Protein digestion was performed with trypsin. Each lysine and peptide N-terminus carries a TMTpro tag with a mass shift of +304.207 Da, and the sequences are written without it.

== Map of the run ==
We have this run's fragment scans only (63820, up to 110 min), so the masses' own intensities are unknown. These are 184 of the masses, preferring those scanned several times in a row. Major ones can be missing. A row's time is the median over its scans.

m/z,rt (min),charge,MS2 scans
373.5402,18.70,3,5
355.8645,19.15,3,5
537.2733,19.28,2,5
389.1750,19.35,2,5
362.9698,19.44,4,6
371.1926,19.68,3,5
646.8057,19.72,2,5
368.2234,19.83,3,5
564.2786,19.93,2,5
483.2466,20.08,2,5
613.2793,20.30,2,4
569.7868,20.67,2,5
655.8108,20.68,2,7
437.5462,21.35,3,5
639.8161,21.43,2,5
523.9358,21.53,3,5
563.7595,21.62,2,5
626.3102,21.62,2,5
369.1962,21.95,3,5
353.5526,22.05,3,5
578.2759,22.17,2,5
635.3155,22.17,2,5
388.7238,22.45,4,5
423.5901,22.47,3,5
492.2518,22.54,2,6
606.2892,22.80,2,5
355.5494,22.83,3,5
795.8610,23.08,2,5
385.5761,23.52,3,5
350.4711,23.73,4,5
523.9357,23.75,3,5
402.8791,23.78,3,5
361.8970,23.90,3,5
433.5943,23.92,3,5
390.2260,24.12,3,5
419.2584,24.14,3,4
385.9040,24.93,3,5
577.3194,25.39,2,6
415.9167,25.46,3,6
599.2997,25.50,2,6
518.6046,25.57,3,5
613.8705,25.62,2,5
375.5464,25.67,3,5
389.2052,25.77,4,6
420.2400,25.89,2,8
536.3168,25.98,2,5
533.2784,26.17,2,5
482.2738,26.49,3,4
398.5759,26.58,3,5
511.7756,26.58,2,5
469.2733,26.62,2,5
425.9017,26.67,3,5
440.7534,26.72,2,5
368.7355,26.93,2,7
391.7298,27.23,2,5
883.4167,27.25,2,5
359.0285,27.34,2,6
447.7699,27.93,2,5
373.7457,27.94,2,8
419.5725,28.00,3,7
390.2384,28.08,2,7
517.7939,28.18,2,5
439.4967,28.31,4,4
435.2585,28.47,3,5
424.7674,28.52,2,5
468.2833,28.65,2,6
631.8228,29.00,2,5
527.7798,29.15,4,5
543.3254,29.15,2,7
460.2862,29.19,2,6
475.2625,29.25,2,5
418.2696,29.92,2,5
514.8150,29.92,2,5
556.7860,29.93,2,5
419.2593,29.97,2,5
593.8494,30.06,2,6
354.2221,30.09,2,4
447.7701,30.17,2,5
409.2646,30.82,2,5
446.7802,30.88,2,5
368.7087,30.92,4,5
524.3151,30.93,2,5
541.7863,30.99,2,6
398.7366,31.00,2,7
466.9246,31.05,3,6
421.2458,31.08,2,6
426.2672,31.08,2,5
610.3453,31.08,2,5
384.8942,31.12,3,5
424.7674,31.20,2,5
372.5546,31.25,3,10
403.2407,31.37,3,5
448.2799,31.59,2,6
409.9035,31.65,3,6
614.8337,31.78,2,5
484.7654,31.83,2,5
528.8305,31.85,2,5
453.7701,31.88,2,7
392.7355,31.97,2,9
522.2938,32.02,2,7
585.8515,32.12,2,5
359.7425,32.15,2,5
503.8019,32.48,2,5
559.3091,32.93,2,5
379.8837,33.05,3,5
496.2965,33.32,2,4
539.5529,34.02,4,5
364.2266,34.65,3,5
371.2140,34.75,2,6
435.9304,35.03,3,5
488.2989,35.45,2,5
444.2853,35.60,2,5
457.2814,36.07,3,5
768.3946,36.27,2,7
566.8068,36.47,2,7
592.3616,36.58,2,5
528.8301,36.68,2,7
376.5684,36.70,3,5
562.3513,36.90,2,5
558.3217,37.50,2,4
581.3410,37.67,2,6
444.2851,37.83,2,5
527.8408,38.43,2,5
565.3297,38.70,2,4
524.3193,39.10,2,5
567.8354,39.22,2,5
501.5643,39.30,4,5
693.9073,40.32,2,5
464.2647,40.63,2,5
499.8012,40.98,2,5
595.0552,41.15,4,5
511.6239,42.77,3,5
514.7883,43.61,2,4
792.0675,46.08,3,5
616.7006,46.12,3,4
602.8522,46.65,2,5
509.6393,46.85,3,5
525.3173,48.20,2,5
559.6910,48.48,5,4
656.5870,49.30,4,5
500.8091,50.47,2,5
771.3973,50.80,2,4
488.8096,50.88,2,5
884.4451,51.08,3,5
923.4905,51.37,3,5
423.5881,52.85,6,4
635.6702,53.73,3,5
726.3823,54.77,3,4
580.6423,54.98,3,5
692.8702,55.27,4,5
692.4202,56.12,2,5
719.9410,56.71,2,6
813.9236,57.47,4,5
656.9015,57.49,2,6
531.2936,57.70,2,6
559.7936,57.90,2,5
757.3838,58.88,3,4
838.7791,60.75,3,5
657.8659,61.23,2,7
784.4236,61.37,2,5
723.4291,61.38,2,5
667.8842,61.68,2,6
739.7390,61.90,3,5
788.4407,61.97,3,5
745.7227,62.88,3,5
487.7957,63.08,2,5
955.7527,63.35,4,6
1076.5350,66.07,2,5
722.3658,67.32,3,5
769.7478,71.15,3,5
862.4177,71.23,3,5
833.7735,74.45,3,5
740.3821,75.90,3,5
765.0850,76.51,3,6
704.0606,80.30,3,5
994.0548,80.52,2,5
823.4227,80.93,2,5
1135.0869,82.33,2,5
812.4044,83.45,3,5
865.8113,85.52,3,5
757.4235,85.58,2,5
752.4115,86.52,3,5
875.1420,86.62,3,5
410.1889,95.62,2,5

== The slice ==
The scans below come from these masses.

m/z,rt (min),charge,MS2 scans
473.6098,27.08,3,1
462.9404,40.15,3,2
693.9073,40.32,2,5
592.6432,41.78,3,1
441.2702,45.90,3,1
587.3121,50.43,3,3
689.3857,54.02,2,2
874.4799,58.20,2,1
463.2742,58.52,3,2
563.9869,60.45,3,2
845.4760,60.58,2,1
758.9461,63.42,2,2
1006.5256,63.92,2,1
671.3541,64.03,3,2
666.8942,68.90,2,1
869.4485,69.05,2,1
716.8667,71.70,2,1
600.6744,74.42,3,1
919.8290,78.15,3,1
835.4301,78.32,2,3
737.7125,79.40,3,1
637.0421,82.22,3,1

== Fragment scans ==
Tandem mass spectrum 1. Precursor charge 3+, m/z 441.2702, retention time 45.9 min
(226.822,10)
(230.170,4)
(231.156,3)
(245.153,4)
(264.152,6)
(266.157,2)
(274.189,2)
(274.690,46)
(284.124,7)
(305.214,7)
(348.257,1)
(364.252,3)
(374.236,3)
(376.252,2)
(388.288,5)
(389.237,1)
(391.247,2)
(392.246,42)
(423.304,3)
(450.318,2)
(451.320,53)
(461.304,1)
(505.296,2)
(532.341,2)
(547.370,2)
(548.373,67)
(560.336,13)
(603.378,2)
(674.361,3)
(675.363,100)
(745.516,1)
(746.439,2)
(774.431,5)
What each peak is:
m/z 451.320: y1
m/z 548.373: y2
m/z 274.690: y2(2+)
m/z 392.246: b1
m/z 560.336: b3
m/z 675.363: b4
m/z 774.431: b5
m/z 364.252: a1
m/z 461.304: a2
m/z 532.341: a3
m/z 746.439: a5
m/z 284.124: internal-PAD
m/z 305.214: intact tag
Peptide call: SPADVPK [95%]

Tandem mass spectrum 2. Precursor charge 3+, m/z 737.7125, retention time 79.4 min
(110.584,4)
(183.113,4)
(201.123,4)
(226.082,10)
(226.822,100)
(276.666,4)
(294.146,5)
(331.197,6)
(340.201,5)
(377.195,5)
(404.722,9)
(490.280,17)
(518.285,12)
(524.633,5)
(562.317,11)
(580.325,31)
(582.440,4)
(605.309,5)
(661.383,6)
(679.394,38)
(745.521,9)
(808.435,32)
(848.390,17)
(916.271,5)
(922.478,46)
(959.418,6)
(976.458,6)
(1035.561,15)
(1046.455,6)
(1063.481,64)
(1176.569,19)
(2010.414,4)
What each peak is:
m/z 377.195: y3
m/z 490.280: y4
m/z 605.309: y5
m/z 848.390: y7
m/z 976.458: y8
m/z 1063.481: y9
m/z 1176.569: y10
m/z 580.325: b3
m/z 679.394: b4
m/z 808.435: b5
m/z 922.478: b6
m/z 1035.561: b7
m/z 959.418: y8-NH3
m/z 1046.455: y9-NH3
m/z 562.317: b3-H2O
m/z 661.383: b4-H2O
m/z 183.113: internal-TV-H2O
m/z 201.123: internal-TV
Peptide call: SSTVENLISQNEDLMAR [99%]

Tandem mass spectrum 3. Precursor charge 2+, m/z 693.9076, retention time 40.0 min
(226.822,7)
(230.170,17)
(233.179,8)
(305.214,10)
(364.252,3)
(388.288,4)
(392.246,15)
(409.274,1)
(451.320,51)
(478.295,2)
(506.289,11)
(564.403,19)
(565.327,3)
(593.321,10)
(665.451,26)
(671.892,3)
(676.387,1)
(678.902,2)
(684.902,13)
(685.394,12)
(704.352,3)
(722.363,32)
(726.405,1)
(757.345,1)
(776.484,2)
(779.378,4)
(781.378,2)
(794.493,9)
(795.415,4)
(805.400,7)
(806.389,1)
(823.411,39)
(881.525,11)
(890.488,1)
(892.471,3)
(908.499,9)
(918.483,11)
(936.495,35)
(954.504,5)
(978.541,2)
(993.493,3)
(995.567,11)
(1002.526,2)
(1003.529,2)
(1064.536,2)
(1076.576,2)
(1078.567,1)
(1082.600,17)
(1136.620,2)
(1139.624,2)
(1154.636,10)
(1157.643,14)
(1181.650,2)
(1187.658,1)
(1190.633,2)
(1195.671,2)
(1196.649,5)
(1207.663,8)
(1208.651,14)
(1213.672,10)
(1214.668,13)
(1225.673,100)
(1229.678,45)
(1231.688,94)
What each peak is:
m/z 451.320: y1
m/z 564.403: y2
m/z 665.451: y3
m/z 794.493: y4
m/z 881.525: y5
m/z 995.567: y6
m/z 392.246: b1
m/z 506.289: b2
m/z 593.321: b3
m/z 722.363: b4
m/z 823.411: b5
m/z 936.495: b6
m/z 776.484: y4-H2O
m/z 978.541: y6-NH3
m/z 704.352: b4-H2O
m/z 805.400: b5-H2O
m/z 806.389: b5-NH3
m/z 918.483: b6-H2O
m/z 364.252: a1
m/z 478.295: a2
m/z 565.327: a3
m/z 795.415: a5
m/z 908.499: a6
m/z 684.902: p-H2O(2+)
m/z 685.394: p-NH3(2+)
m/z 305.214: intact tag
Peptide call: SNSETIK [99%]

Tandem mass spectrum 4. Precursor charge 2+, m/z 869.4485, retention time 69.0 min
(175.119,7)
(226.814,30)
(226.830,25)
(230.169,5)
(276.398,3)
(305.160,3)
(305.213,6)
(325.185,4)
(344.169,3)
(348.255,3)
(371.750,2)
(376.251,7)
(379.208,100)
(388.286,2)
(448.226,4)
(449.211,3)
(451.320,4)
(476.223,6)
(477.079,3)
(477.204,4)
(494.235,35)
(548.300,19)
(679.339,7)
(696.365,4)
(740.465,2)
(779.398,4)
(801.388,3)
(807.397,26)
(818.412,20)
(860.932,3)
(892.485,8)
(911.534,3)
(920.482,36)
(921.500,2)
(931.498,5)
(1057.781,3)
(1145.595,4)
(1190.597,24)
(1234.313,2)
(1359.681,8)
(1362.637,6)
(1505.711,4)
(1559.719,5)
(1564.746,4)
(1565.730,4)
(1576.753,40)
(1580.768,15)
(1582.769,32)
What each peak is:
m/z 175.119: y1
m/z 379.208: y3
m/z 494.235: y4
m/z 818.412: y7
m/z 931.498: y8
m/z 1190.597: y10
m/z 1362.637: y12
m/z 376.251: b1
m/z 548.300: b3
m/z 679.339: b4
m/z 807.397: b5
m/z 920.482: b6
m/z 1145.595: b8
m/z 1359.681: b10
m/z 305.160: y2-NH3
m/z 476.223: y4-H2O
m/z 477.204: y4-NH3
m/z 801.388: y7-NH3
m/z 348.255: a1
m/z 779.398: a5
m/z 892.485: a6
m/z 860.932: p-NH3(2+)
m/z 325.185: internal-PQV
m/z 305.213: intact tag
Peptide call: AGDMQLPQVN[+0.9840]GFR [99%]

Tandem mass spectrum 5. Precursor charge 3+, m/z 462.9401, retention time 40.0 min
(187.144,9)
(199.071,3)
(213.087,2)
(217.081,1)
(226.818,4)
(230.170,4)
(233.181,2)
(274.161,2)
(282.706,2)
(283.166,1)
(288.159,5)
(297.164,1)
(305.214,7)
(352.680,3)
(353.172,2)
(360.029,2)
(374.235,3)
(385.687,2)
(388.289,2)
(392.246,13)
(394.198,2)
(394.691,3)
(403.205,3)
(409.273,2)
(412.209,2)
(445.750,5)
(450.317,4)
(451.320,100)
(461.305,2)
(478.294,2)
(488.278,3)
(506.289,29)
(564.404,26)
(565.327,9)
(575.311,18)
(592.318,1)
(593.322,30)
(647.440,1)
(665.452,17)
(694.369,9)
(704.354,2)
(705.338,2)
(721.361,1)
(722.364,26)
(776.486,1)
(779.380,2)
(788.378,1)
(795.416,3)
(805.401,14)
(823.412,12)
The same neutral mass as scan 3, at another charge and at about the same time. Recurring here: that scan's b1, b2, b3, b4, b5, y1, y2 and y3.
What each peak is:
m/z 451.320: y1
m/z 564.404: y2
m/z 282.706: y2(2+)
m/z 665.452: y3
m/z 392.246: b1
m/z 506.289: b2
m/z 593.322: b3
m/z 722.364: b4
m/z 823.412: b5
m/z 647.440: y3-H2O
m/z 776.486: y4-H2O
m/z 488.278: b2-H2O
m/z 575.311: b3-H2O
m/z 704.354: b4-H2O
m/z 705.338: b4-NH3
m/z 805.401: b5-H2O
m/z 478.294: a2
m/z 565.327: a3
m/z 694.369: a4
m/z 795.416: a5
m/z 199.071: internal-SE-H2O
m/z 217.081: internal-SE
m/z 305.214: intact tag
Peptide call: SNSETIK [99%]

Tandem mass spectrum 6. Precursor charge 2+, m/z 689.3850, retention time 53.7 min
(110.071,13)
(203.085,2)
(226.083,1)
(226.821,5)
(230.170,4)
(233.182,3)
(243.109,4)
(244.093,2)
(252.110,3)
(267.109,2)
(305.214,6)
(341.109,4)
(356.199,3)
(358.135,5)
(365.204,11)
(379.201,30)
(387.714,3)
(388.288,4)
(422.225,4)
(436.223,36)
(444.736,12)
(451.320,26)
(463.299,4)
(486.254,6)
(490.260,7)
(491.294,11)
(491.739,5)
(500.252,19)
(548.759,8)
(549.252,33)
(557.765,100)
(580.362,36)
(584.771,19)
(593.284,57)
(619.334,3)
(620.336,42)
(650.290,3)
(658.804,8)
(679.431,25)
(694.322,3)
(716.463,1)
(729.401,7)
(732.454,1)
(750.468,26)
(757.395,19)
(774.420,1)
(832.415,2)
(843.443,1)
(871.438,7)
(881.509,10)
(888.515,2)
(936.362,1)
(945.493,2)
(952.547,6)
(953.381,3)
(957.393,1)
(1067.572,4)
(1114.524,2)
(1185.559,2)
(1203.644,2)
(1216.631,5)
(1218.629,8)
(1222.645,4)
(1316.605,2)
What each peak is:
m/z 490.260: y4
m/z 832.415: y8
m/z 945.493: y9
m/z 716.463: b4
m/z 888.515: b6
m/z 1203.644: b9
m/z 757.395: y7-H2O
m/z 379.201: y7-H2O(2+)
m/z 305.214: intact tag
Peptide call: QLGLGDTVDR [90%]
Another precursor seems to contribute: WEHNQDAMAVEK (3+, m/z 689.36): y1 451.320, y2 580.362, b2 620.336, y3 679.431, y4 750.468, b4 871.438, y5 881.509, y6 952.547, y7 1067.572, b6 1114.524, b7 1185.559, b8 1316.605

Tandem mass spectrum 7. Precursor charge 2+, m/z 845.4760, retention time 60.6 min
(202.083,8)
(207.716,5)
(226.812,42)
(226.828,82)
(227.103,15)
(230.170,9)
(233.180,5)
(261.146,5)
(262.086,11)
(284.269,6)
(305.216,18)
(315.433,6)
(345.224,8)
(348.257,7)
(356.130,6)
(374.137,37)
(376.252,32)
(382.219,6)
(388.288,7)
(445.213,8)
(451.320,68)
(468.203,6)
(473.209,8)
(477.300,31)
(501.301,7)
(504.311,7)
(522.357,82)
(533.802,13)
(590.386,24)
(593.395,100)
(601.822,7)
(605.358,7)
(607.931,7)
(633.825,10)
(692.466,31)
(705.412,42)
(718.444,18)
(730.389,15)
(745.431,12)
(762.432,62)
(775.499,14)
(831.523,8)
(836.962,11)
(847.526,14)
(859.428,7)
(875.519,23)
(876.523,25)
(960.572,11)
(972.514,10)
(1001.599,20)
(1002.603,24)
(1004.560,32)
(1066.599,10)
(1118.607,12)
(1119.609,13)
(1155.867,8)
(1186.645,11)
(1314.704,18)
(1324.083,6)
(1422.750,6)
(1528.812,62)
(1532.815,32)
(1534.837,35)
What each peak is:
m/z 345.224: y3
m/z 730.389: y7
m/z 859.428: y8
m/z 972.514: y9
m/z 1186.645: y11
m/z 1314.704: y12
m/z 376.252: b1
m/z 504.311: b2
m/z 605.358: b3
m/z 718.444: b4
m/z 831.523: b5
m/z 960.572: b6
m/z 348.257: a1
m/z 836.962: p-NH3(2+)
m/z 305.216: intact tag
Peptide call: AQTILEAQGEVAR [90%]
Another precursor seems to contribute: ATIDGLENM[+15.9949]NSPEM[+15.9949]VAAK (3+, m/z 844.44): y1 451.320, b2 477.300, y2 522.357, b3 590.386, y3 593.395, y4 692.466, b4 705.412, b5 762.432, b6 875.519, b7 1004.560, b8 1118.607

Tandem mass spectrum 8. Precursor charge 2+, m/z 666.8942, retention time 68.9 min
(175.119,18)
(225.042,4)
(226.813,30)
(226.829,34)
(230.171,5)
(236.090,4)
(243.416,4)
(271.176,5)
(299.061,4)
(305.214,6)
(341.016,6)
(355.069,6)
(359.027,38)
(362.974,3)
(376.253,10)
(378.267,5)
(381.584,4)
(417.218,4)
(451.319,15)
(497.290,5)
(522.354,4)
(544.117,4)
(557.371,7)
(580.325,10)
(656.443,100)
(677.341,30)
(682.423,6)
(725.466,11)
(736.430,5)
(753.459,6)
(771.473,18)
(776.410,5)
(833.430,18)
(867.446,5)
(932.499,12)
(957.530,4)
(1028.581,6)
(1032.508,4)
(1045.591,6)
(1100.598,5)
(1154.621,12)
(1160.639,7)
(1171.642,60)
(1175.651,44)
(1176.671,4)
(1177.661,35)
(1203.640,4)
What each peak is:
m/z 175.119: y1
m/z 557.371: y5
m/z 656.443: y6
m/z 771.473: y7
m/z 957.530: y9
m/z 376.253: b1
m/z 677.341: b4
m/z 776.410: b5
m/z 833.430: b6
m/z 932.499: b7
m/z 1045.591: b8
m/z 271.176: y2-NH3
m/z 305.214: intact tag
Peptide call: AGEN[+0.9840]VGVLLR [99%]

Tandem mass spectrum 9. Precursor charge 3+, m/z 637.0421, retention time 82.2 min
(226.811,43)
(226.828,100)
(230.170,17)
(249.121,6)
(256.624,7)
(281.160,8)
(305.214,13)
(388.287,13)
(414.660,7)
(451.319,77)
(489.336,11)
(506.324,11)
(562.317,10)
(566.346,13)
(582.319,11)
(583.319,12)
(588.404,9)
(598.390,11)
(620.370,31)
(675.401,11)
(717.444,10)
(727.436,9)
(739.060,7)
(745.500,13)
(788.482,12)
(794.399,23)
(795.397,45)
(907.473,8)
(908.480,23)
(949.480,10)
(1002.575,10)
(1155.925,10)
What each peak is:
m/z 451.319: y1
m/z 566.346: y2
m/z 489.336: b2
m/z 588.404: b3
m/z 717.444: b4
m/z 788.482: b5
m/z 1002.575: b7
m/z 305.214: intact tag
Peptide call: IAVEAVDLDIDK [99%]

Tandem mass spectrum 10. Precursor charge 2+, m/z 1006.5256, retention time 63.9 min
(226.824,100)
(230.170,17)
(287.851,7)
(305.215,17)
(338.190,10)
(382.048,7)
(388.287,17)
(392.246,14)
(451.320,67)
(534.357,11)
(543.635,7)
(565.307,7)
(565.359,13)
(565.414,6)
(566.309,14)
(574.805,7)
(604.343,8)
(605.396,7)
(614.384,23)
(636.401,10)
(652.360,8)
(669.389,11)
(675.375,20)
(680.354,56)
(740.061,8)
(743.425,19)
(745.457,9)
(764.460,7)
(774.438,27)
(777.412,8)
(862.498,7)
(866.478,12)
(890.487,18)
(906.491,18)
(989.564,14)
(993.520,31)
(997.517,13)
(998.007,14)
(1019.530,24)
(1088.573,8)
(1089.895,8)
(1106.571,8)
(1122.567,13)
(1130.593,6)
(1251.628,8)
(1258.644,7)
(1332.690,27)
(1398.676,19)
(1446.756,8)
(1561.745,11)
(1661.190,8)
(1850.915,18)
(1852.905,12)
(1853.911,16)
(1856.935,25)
What each peak is:
m/z 451.320: y1
m/z 614.384: y2
m/z 743.425: y3
m/z 906.491: y4
m/z 993.520: y5
m/z 1122.567: y6
m/z 1332.690: y8
m/z 1446.756: y9
m/z 392.246: b1
m/z 566.309: b3
m/z 680.354: b4
m/z 777.412: b5
m/z 890.487: b6
m/z 1019.530: b7
m/z 1106.571: b8
m/z 1398.676: b10
m/z 1561.745: b11
m/z 1088.573: b8-H2O
m/z 1251.628: b9-H2O
m/z 652.360: a4
m/z 862.498: a6
m/z 997.517: p-H2O(2+)
m/z 998.007: p-NH3(2+)
m/z 305.215: intact tag
Peptide call: SSSNPLESYEYK [99%]

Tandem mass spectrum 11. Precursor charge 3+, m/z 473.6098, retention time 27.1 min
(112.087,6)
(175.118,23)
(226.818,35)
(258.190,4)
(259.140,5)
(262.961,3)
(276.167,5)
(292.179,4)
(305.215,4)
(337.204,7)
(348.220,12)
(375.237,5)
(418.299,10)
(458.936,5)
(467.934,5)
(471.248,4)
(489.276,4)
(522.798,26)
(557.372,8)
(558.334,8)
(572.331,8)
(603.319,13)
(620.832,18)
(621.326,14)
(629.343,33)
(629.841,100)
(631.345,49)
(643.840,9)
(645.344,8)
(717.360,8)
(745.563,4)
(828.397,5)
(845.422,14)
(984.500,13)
What each peak is:
m/z 175.118: y1
m/z 276.167: y2
m/z 375.237: y3
m/z 489.276: y4
m/z 603.319: y6
m/z 717.360: y7
m/z 845.422: y8
m/z 418.299: b1
m/z 522.798: b7(2+)
m/z 572.331: b8(2+)
m/z 259.140: y2-NH3
m/z 828.397: y8-NH3
m/z 984.500: y9-NH3
m/z 557.372: b2-NH3
m/z 467.934: p-NH3(3+)
m/z 112.087: Imm-R-NH3
m/z 305.215: intact tag
Peptide call: IRQNGGNVTR [99%]

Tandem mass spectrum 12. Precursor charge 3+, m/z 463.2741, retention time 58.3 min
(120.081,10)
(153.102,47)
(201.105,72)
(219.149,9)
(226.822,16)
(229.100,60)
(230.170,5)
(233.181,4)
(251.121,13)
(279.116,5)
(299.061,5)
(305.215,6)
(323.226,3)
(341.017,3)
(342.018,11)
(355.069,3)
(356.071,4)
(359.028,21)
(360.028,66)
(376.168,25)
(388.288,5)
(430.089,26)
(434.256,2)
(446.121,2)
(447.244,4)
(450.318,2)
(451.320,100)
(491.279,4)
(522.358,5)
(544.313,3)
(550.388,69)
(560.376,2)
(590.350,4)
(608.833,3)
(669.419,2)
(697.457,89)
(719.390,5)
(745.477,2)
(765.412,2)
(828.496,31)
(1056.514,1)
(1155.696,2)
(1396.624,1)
What each peak is:
m/z 451.320: y1
m/z 522.358: y2
m/z 491.279: b2
m/z 590.350: b3
m/z 719.390: b4
m/z 120.081: Imm-F
m/z 305.215: intact tag
Peptide call: ADVEFAK [80%]; or other [20%]

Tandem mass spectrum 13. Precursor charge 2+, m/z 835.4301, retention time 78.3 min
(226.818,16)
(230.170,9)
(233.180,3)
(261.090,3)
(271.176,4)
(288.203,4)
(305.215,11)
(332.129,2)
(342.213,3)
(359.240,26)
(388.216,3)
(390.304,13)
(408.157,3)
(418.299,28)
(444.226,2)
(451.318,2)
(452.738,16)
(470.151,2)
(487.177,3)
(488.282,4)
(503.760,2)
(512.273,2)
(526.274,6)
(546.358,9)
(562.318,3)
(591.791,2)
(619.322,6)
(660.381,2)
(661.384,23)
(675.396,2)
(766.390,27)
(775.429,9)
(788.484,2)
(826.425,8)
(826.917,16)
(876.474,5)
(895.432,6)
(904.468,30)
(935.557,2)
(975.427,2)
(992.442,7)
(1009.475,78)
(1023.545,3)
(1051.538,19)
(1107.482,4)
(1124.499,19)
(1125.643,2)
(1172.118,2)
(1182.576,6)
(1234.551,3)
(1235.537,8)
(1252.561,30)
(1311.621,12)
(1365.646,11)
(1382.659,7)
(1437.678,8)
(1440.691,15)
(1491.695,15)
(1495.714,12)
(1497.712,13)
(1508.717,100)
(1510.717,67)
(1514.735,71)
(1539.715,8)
What each peak is:
m/z 288.203: y2
m/z 359.240: y3
m/z 488.282: y4
m/z 619.322: y5
m/z 766.390: y6
m/z 895.432: y7
m/z 1009.475: y8
m/z 1124.499: y9
m/z 1252.561: y10
m/z 418.299: b1
m/z 546.358: b2
m/z 661.384: b3
m/z 775.429: b4
m/z 904.468: b5
m/z 1051.538: b6
m/z 1182.576: b7
m/z 1311.621: b8
m/z 1382.659: b9
m/z 271.176: y2-NH3
m/z 342.213: y3-NH3
m/z 992.442: y8-NH3
m/z 1107.482: y9-NH3
m/z 1234.551: y10-H2O
m/z 1235.537: y10-NH3
m/z 390.304: a1
m/z 876.474: a5
m/z 1023.545: a6
m/z 826.425: p-H2O(2+)
m/z 826.917: p-NH3(2+)
m/z 261.090: internal-ME
m/z 332.129: internal-MEA
m/z 408.157: internal-EFM
m/z 487.177: internal-QDNE
m/z 305.215: intact tag
Peptide call: LQDNEFMEALR [99%]

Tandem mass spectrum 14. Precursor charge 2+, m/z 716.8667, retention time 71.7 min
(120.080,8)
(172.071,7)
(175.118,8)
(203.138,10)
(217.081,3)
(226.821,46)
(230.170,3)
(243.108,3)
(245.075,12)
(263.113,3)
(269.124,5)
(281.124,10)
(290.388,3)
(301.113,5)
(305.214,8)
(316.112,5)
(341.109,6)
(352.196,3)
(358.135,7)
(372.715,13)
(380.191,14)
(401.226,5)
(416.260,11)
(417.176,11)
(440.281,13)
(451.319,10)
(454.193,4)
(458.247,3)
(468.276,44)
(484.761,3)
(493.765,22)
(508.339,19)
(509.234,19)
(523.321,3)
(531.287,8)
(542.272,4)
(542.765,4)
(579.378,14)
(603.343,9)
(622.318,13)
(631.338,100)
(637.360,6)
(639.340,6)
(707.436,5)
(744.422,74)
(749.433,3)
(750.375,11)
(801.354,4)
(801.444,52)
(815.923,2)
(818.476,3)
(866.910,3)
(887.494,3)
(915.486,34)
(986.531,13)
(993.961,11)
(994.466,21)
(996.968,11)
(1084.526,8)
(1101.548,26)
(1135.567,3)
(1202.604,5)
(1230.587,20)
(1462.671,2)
What each peak is:
m/z 203.138: y2
m/z 468.276: b1
m/z 631.338: b2
m/z 744.422: b3
m/z 801.444: b4
m/z 915.486: b5
m/z 986.531: b6
m/z 1101.548: b7
m/z 1230.587: b8
m/z 1084.526: b7-NH3
m/z 440.281: a1
m/z 603.343: a2
m/z 887.494: a5
m/z 1202.604: a8
m/z 172.071: internal-GN
m/z 217.081: internal-DE-CO
m/z 243.108: internal-GNA
m/z 245.075: internal-DE
m/z 301.113: internal-NAD
m/z 316.112: internal-ADE
m/z 358.135: internal-GNAD
m/z 305.214: intact tag
Peptide call: YYLGNADEIA [99%]

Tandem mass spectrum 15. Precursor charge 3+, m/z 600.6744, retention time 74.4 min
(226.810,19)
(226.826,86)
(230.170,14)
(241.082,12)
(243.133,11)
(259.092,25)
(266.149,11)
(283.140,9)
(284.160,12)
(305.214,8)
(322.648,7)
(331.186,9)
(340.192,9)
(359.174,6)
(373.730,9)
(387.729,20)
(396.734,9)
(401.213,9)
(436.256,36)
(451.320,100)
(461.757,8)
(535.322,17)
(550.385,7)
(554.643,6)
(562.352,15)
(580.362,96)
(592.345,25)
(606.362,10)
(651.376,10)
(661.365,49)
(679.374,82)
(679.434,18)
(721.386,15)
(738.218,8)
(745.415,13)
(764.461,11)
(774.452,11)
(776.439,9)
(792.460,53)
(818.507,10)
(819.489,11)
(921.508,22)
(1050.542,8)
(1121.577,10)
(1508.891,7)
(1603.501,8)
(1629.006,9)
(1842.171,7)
What each peak is:
m/z 451.320: y1
m/z 580.362: y2
m/z 679.434: y3
m/z 436.256: b1
m/z 535.322: b2
m/z 592.345: b3
m/z 679.374: b4
m/z 792.460: b5
m/z 921.508: b6
m/z 1050.542: b7
m/z 1121.577: b8
m/z 562.352: y2-H2O
m/z 661.365: b4-H2O
m/z 774.452: b5-H2O
m/z 764.461: a5
m/z 241.082: internal-EE-H2O
m/z 243.133: internal-IE
m/z 259.092: internal-EE
m/z 305.214: intact tag
Peptide call: MVGSIEEAVEK [99%]

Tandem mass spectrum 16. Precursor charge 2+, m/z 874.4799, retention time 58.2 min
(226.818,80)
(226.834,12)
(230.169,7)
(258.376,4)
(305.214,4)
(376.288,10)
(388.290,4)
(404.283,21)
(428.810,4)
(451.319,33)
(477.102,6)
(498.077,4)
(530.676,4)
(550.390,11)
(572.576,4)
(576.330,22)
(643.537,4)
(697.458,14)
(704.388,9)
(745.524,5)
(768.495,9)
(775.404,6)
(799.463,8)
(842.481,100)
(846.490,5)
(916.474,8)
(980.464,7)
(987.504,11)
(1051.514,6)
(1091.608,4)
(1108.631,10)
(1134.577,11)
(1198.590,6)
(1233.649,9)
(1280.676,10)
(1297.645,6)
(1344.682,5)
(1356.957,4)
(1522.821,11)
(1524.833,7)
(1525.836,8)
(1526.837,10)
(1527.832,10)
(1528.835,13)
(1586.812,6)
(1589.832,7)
What each peak is:
m/z 451.319: y1
m/z 550.390: y2
m/z 697.458: y3
m/z 768.495: y4
m/z 1344.682: y9
m/z 404.283: b1
m/z 576.330: b3
m/z 704.388: b4
m/z 980.464: b6
m/z 1051.514: b7
m/z 1198.590: b8
m/z 1297.645: b9
m/z 1108.631: y7-CH4SO
m/z 1280.676: y9-CH4SO
m/z 916.474: b6-CH4SO
m/z 987.504: b7-CH4SO
m/z 1134.577: b8-CH4SO
m/z 1233.649: b9-CH4SO
m/z 376.288: a1
m/z 842.481: p-CH4SO(2+)
m/z 305.214: intact tag
Peptide call: VGDQM[+15.9949]EAFVK [99%]

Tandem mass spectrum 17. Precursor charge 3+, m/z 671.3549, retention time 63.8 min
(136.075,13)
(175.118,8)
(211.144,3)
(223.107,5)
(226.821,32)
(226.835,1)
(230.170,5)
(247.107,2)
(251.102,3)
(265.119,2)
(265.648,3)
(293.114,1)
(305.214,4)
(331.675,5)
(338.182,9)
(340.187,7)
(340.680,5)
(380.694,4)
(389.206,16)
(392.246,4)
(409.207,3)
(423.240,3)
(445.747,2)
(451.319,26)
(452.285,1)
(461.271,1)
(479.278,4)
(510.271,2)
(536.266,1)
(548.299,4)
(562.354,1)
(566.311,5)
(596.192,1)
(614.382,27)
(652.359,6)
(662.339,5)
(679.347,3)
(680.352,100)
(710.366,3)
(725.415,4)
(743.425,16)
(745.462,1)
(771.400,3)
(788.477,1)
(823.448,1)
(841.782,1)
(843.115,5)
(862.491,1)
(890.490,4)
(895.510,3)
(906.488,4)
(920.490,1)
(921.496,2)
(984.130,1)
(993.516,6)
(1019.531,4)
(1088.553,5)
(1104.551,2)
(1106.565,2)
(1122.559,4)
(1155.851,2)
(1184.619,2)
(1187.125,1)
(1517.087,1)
Same neutral mass as scan 10, in a different charge state and at about the same time. Shared peaks include that scan's b7, b8, y1, y2, y3, y4, y5 and y6.
What each peak is:
m/z 451.319: y1
m/z 614.382: y2
m/z 743.425: y3
m/z 906.488: y4
m/z 993.516: y5
m/z 1122.559: y6
m/z 392.246: b1
m/z 479.278: b2
m/z 566.311: b3
m/z 680.352: b4
m/z 890.490: b6
m/z 1019.531: b7
m/z 1106.565: b8
m/z 725.415: y3-H2O
m/z 1104.551: y6-H2O
m/z 461.271: b2-H2O
m/z 548.299: b3-H2O
m/z 662.339: b4-H2O
m/z 1088.553: b8-H2O
m/z 652.359: a4
m/z 862.491: a6
m/z 211.144: internal-PL
m/z 223.107: internal-SY-CO
m/z 251.102: internal-SY
m/z 265.119: internal-YE-CO
m/z 293.114: internal-YE
m/z 340.187: internal-PLE
m/z 136.075: Imm-Y
m/z 305.214: intact tag
Peptide call: SSSNPLESYEYK [99%]

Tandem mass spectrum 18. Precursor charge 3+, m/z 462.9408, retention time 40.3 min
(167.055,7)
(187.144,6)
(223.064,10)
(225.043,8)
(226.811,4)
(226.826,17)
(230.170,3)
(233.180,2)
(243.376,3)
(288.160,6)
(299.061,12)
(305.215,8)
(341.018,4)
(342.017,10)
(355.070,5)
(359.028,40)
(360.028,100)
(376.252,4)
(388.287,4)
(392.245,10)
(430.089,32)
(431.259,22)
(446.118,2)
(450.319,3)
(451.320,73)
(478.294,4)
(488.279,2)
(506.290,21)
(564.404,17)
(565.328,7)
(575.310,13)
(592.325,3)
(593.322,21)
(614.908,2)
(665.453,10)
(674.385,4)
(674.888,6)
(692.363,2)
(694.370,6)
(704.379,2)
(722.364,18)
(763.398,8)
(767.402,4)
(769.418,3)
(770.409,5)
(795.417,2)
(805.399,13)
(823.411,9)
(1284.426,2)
Same neutral mass as scan 3, at another charge and at about the same time. Recurring here: scan 3's b1, b2, b3, b4, b5, y1, y2 and y3.
What each peak is:
m/z 451.320: y1
m/z 564.404: y2
m/z 665.453: y3
m/z 392.245: b1
m/z 506.290: b2
m/z 593.322: b3
m/z 722.364: b4
m/z 823.411: b5
m/z 488.279: b2-H2O
m/z 575.310: b3-H2O
m/z 805.399: b5-H2O
m/z 478.294: a2
m/z 565.328: a3
m/z 694.370: a4
m/z 795.417: a5
m/z 305.215: intact tag
Peptide call: SNSETIK [99%]

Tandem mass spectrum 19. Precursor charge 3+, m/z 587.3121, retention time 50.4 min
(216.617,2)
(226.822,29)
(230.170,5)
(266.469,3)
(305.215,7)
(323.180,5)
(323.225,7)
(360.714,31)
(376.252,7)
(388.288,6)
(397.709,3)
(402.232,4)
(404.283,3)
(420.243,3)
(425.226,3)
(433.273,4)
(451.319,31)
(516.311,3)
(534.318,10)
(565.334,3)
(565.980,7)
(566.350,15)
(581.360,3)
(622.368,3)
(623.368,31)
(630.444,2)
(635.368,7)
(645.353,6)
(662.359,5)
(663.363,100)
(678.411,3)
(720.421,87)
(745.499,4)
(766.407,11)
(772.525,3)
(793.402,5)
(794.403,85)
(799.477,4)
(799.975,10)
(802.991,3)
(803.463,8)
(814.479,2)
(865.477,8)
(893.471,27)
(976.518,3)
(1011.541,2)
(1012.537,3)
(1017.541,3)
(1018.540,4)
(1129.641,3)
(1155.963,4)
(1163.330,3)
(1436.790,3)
What each peak is:
m/z 451.319: y1
m/z 566.350: y2
m/z 623.368: y3
m/z 720.421: y4
m/z 360.714: y4(2+)
m/z 376.252: b1
m/z 433.273: b2
m/z 534.318: b3
m/z 663.363: b4
m/z 794.403: b5
m/z 893.471: b6
m/z 803.463: y5-CH4SO
m/z 425.226: y5-H2O(2+)
m/z 516.311: b3-H2O
m/z 645.353: b4-H2O
m/z 635.368: a4
m/z 766.407: a5
m/z 865.477: a6
m/z 565.980: p-CH4SO(3+)
m/z 305.215: intact tag
Peptide call: AGTEMVM[+15.9949]PGDK [99%]

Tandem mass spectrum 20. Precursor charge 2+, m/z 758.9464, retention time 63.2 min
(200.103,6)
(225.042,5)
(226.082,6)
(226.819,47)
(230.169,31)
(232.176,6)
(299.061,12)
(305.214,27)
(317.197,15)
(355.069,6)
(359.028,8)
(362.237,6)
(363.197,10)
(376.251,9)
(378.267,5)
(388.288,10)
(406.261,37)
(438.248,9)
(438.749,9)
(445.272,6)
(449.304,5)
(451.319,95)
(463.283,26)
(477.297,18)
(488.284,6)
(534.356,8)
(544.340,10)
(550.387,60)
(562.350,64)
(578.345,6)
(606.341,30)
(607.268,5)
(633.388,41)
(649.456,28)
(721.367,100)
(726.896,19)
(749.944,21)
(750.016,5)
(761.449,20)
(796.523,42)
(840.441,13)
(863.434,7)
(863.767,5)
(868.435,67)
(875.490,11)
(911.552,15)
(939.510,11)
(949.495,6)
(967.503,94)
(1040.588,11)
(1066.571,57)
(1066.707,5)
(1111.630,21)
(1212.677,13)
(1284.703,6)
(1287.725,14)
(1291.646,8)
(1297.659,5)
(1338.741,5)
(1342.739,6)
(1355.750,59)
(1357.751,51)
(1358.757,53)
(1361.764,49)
What each peak is:
m/z 451.319: y1
m/z 550.387: y2
m/z 649.456: y3
m/z 796.523: y4
m/z 911.552: y5
m/z 1040.588: y6
m/z 1111.630: y7
m/z 406.261: b1
m/z 477.297: b2
m/z 606.341: b3
m/z 721.367: b4
m/z 868.435: b5
m/z 967.503: b6
m/z 1066.571: b7
m/z 949.495: b6-H2O
m/z 378.267: a1
m/z 449.304: a2
m/z 578.345: a3
m/z 840.441: a5
m/z 939.510: a6
m/z 749.944: p-H2O(2+)
m/z 305.214: intact tag
Peptide call: TAEDFVVK [99%]

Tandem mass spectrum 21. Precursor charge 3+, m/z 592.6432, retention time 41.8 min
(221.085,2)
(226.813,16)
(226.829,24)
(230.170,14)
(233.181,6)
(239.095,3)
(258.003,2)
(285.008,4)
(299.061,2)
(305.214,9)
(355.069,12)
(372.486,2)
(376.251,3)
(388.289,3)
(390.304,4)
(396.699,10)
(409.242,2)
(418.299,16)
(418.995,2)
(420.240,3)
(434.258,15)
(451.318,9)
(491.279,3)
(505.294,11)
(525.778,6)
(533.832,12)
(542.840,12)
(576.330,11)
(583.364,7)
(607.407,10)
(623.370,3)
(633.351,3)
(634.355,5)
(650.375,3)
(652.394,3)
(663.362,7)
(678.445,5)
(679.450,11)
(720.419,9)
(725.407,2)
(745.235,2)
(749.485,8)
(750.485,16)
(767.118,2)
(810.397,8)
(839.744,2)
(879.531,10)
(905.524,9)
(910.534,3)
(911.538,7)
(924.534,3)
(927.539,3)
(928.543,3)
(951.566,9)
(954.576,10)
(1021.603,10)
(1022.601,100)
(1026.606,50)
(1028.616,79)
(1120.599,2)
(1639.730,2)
Compared with scan 19, this peptide measures about 15.99 Da heavier. The peaks in common include that scan's b1, b4, y1, y3 and y4. Moved by the same mass: that scan's b5 to 810.397.
What each peak is:
m/z 451.318: y1
m/z 623.370: y3
m/z 720.419: y4
m/z 376.251: b1
m/z 663.362: b4
m/z 810.397: b5
m/z 305.214: intact tag
Peptide call: AGTEM[+15.9949]VM[+15.9949]PGDK [90%]

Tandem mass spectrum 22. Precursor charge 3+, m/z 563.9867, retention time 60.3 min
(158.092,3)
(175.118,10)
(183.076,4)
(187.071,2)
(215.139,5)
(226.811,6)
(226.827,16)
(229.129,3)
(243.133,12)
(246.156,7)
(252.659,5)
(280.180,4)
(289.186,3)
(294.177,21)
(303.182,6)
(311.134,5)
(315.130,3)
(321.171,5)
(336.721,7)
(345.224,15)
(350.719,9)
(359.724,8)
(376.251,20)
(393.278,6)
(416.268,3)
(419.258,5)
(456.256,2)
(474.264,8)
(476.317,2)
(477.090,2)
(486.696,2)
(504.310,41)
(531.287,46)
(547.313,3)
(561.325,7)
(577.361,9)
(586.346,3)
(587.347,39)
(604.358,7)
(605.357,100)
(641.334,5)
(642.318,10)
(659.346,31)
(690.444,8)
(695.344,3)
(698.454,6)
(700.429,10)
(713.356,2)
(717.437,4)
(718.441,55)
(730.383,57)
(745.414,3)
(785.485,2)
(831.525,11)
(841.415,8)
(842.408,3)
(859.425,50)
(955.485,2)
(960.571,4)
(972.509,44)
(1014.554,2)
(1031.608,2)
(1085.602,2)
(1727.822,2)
Same neutral mass as scan 7, in a different charge state and at about the same time. The peaks in common include that scan's b3, b4, b5, b6, y3, y7, y8 and y9.
What each peak is:
m/z 175.118: y1
m/z 246.156: y2
m/z 345.224: y3
m/z 474.264: y4
m/z 531.287: y5
m/z 659.346: y6
m/z 730.383: y7
m/z 859.425: y8
m/z 972.509: y9
m/z 1085.602: y10
m/z 376.251: b1
m/z 504.310: b2
m/z 605.357: b3
m/z 718.441: b4
m/z 831.525: b5
m/z 960.571: b6
m/z 1031.608: b7
m/z 158.092: y1-NH3
m/z 229.129: y2-NH3
m/z 456.256: y4-H2O
m/z 641.334: y6-H2O
m/z 642.318: y6-NH3
m/z 321.171: y6-H2O(2+)
m/z 713.356: y7-NH3
m/z 841.415: y8-H2O
m/z 955.485: y9-NH3
m/z 587.347: b3-H2O
m/z 700.429: b4-H2O
m/z 476.317: a2
m/z 577.361: a3
m/z 690.444: a4
m/z 187.071: internal-GE
m/z 215.139: internal-TI
m/z 243.133: internal-LE
m/z 315.130: internal-QGE
Peptide call: AQTILEAQGEVAR [99%]

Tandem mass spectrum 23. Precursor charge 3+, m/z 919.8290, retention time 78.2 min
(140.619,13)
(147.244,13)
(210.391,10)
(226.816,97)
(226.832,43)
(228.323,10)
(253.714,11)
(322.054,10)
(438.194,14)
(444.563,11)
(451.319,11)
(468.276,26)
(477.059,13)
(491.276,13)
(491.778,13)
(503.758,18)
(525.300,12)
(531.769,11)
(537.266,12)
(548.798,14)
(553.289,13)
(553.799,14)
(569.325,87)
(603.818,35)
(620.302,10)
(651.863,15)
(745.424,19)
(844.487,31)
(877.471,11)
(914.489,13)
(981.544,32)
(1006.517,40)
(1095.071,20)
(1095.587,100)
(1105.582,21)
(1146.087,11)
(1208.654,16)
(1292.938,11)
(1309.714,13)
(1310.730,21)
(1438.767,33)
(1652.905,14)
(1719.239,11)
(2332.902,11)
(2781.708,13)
What each peak is:
m/z 844.487: y7
m/z 981.544: y8
m/z 491.276: y8(2+)
m/z 1095.587: y9
m/z 1309.714: y11
m/z 1438.767: y12
m/z 1652.905: y14
m/z 1095.071: y20(2+)
m/z 468.276: b1
m/z 569.325: b2
m/z 877.471: b6
m/z 1006.517: b7
m/z 1105.582: b8
m/z 745.424: b4-H2O
m/z 438.194: internal-PPGGE
m/z 537.266: internal-PPGGEV
m/z 491.778: y8(2+) isotope
Peptide call: YTPPGGEVTIETINHTENVIIR [99%]

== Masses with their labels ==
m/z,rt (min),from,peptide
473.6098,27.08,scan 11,IRQNGGNVTR
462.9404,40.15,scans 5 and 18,SNSETIK
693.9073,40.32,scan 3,SNSETIK
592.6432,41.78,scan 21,AGTEM[+15.9949]VM[+15.9949]PGDK
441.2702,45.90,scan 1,SPADVPK
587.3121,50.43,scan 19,AGTEMVM[+15.9949]PGDK
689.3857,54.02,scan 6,QLGLGDTVDR
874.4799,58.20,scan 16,VGDQM[+15.9949]EAFVK
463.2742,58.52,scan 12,ADVEFAK (uncertain)
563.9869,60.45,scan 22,AQTILEAQGEVAR
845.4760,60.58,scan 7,AQTILEAQGEVAR
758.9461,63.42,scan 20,TAEDFVVK
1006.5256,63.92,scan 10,SSSNPLESYEYK
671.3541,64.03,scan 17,SSSNPLESYEYK
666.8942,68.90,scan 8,AGEN[+0.9840]VGVLLR
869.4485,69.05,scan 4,AGDMQLPQVN[+0.9840]GFR
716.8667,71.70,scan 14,YYLGNADEIA
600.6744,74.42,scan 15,MVGSIEEAVEK
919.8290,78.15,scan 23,YTPPGGEVTIETINHTENVIIR
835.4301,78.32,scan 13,LQDNEFMEALR
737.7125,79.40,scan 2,SSTVENLISQNEDLMAR
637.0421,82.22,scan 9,IAVEAVDLDIDK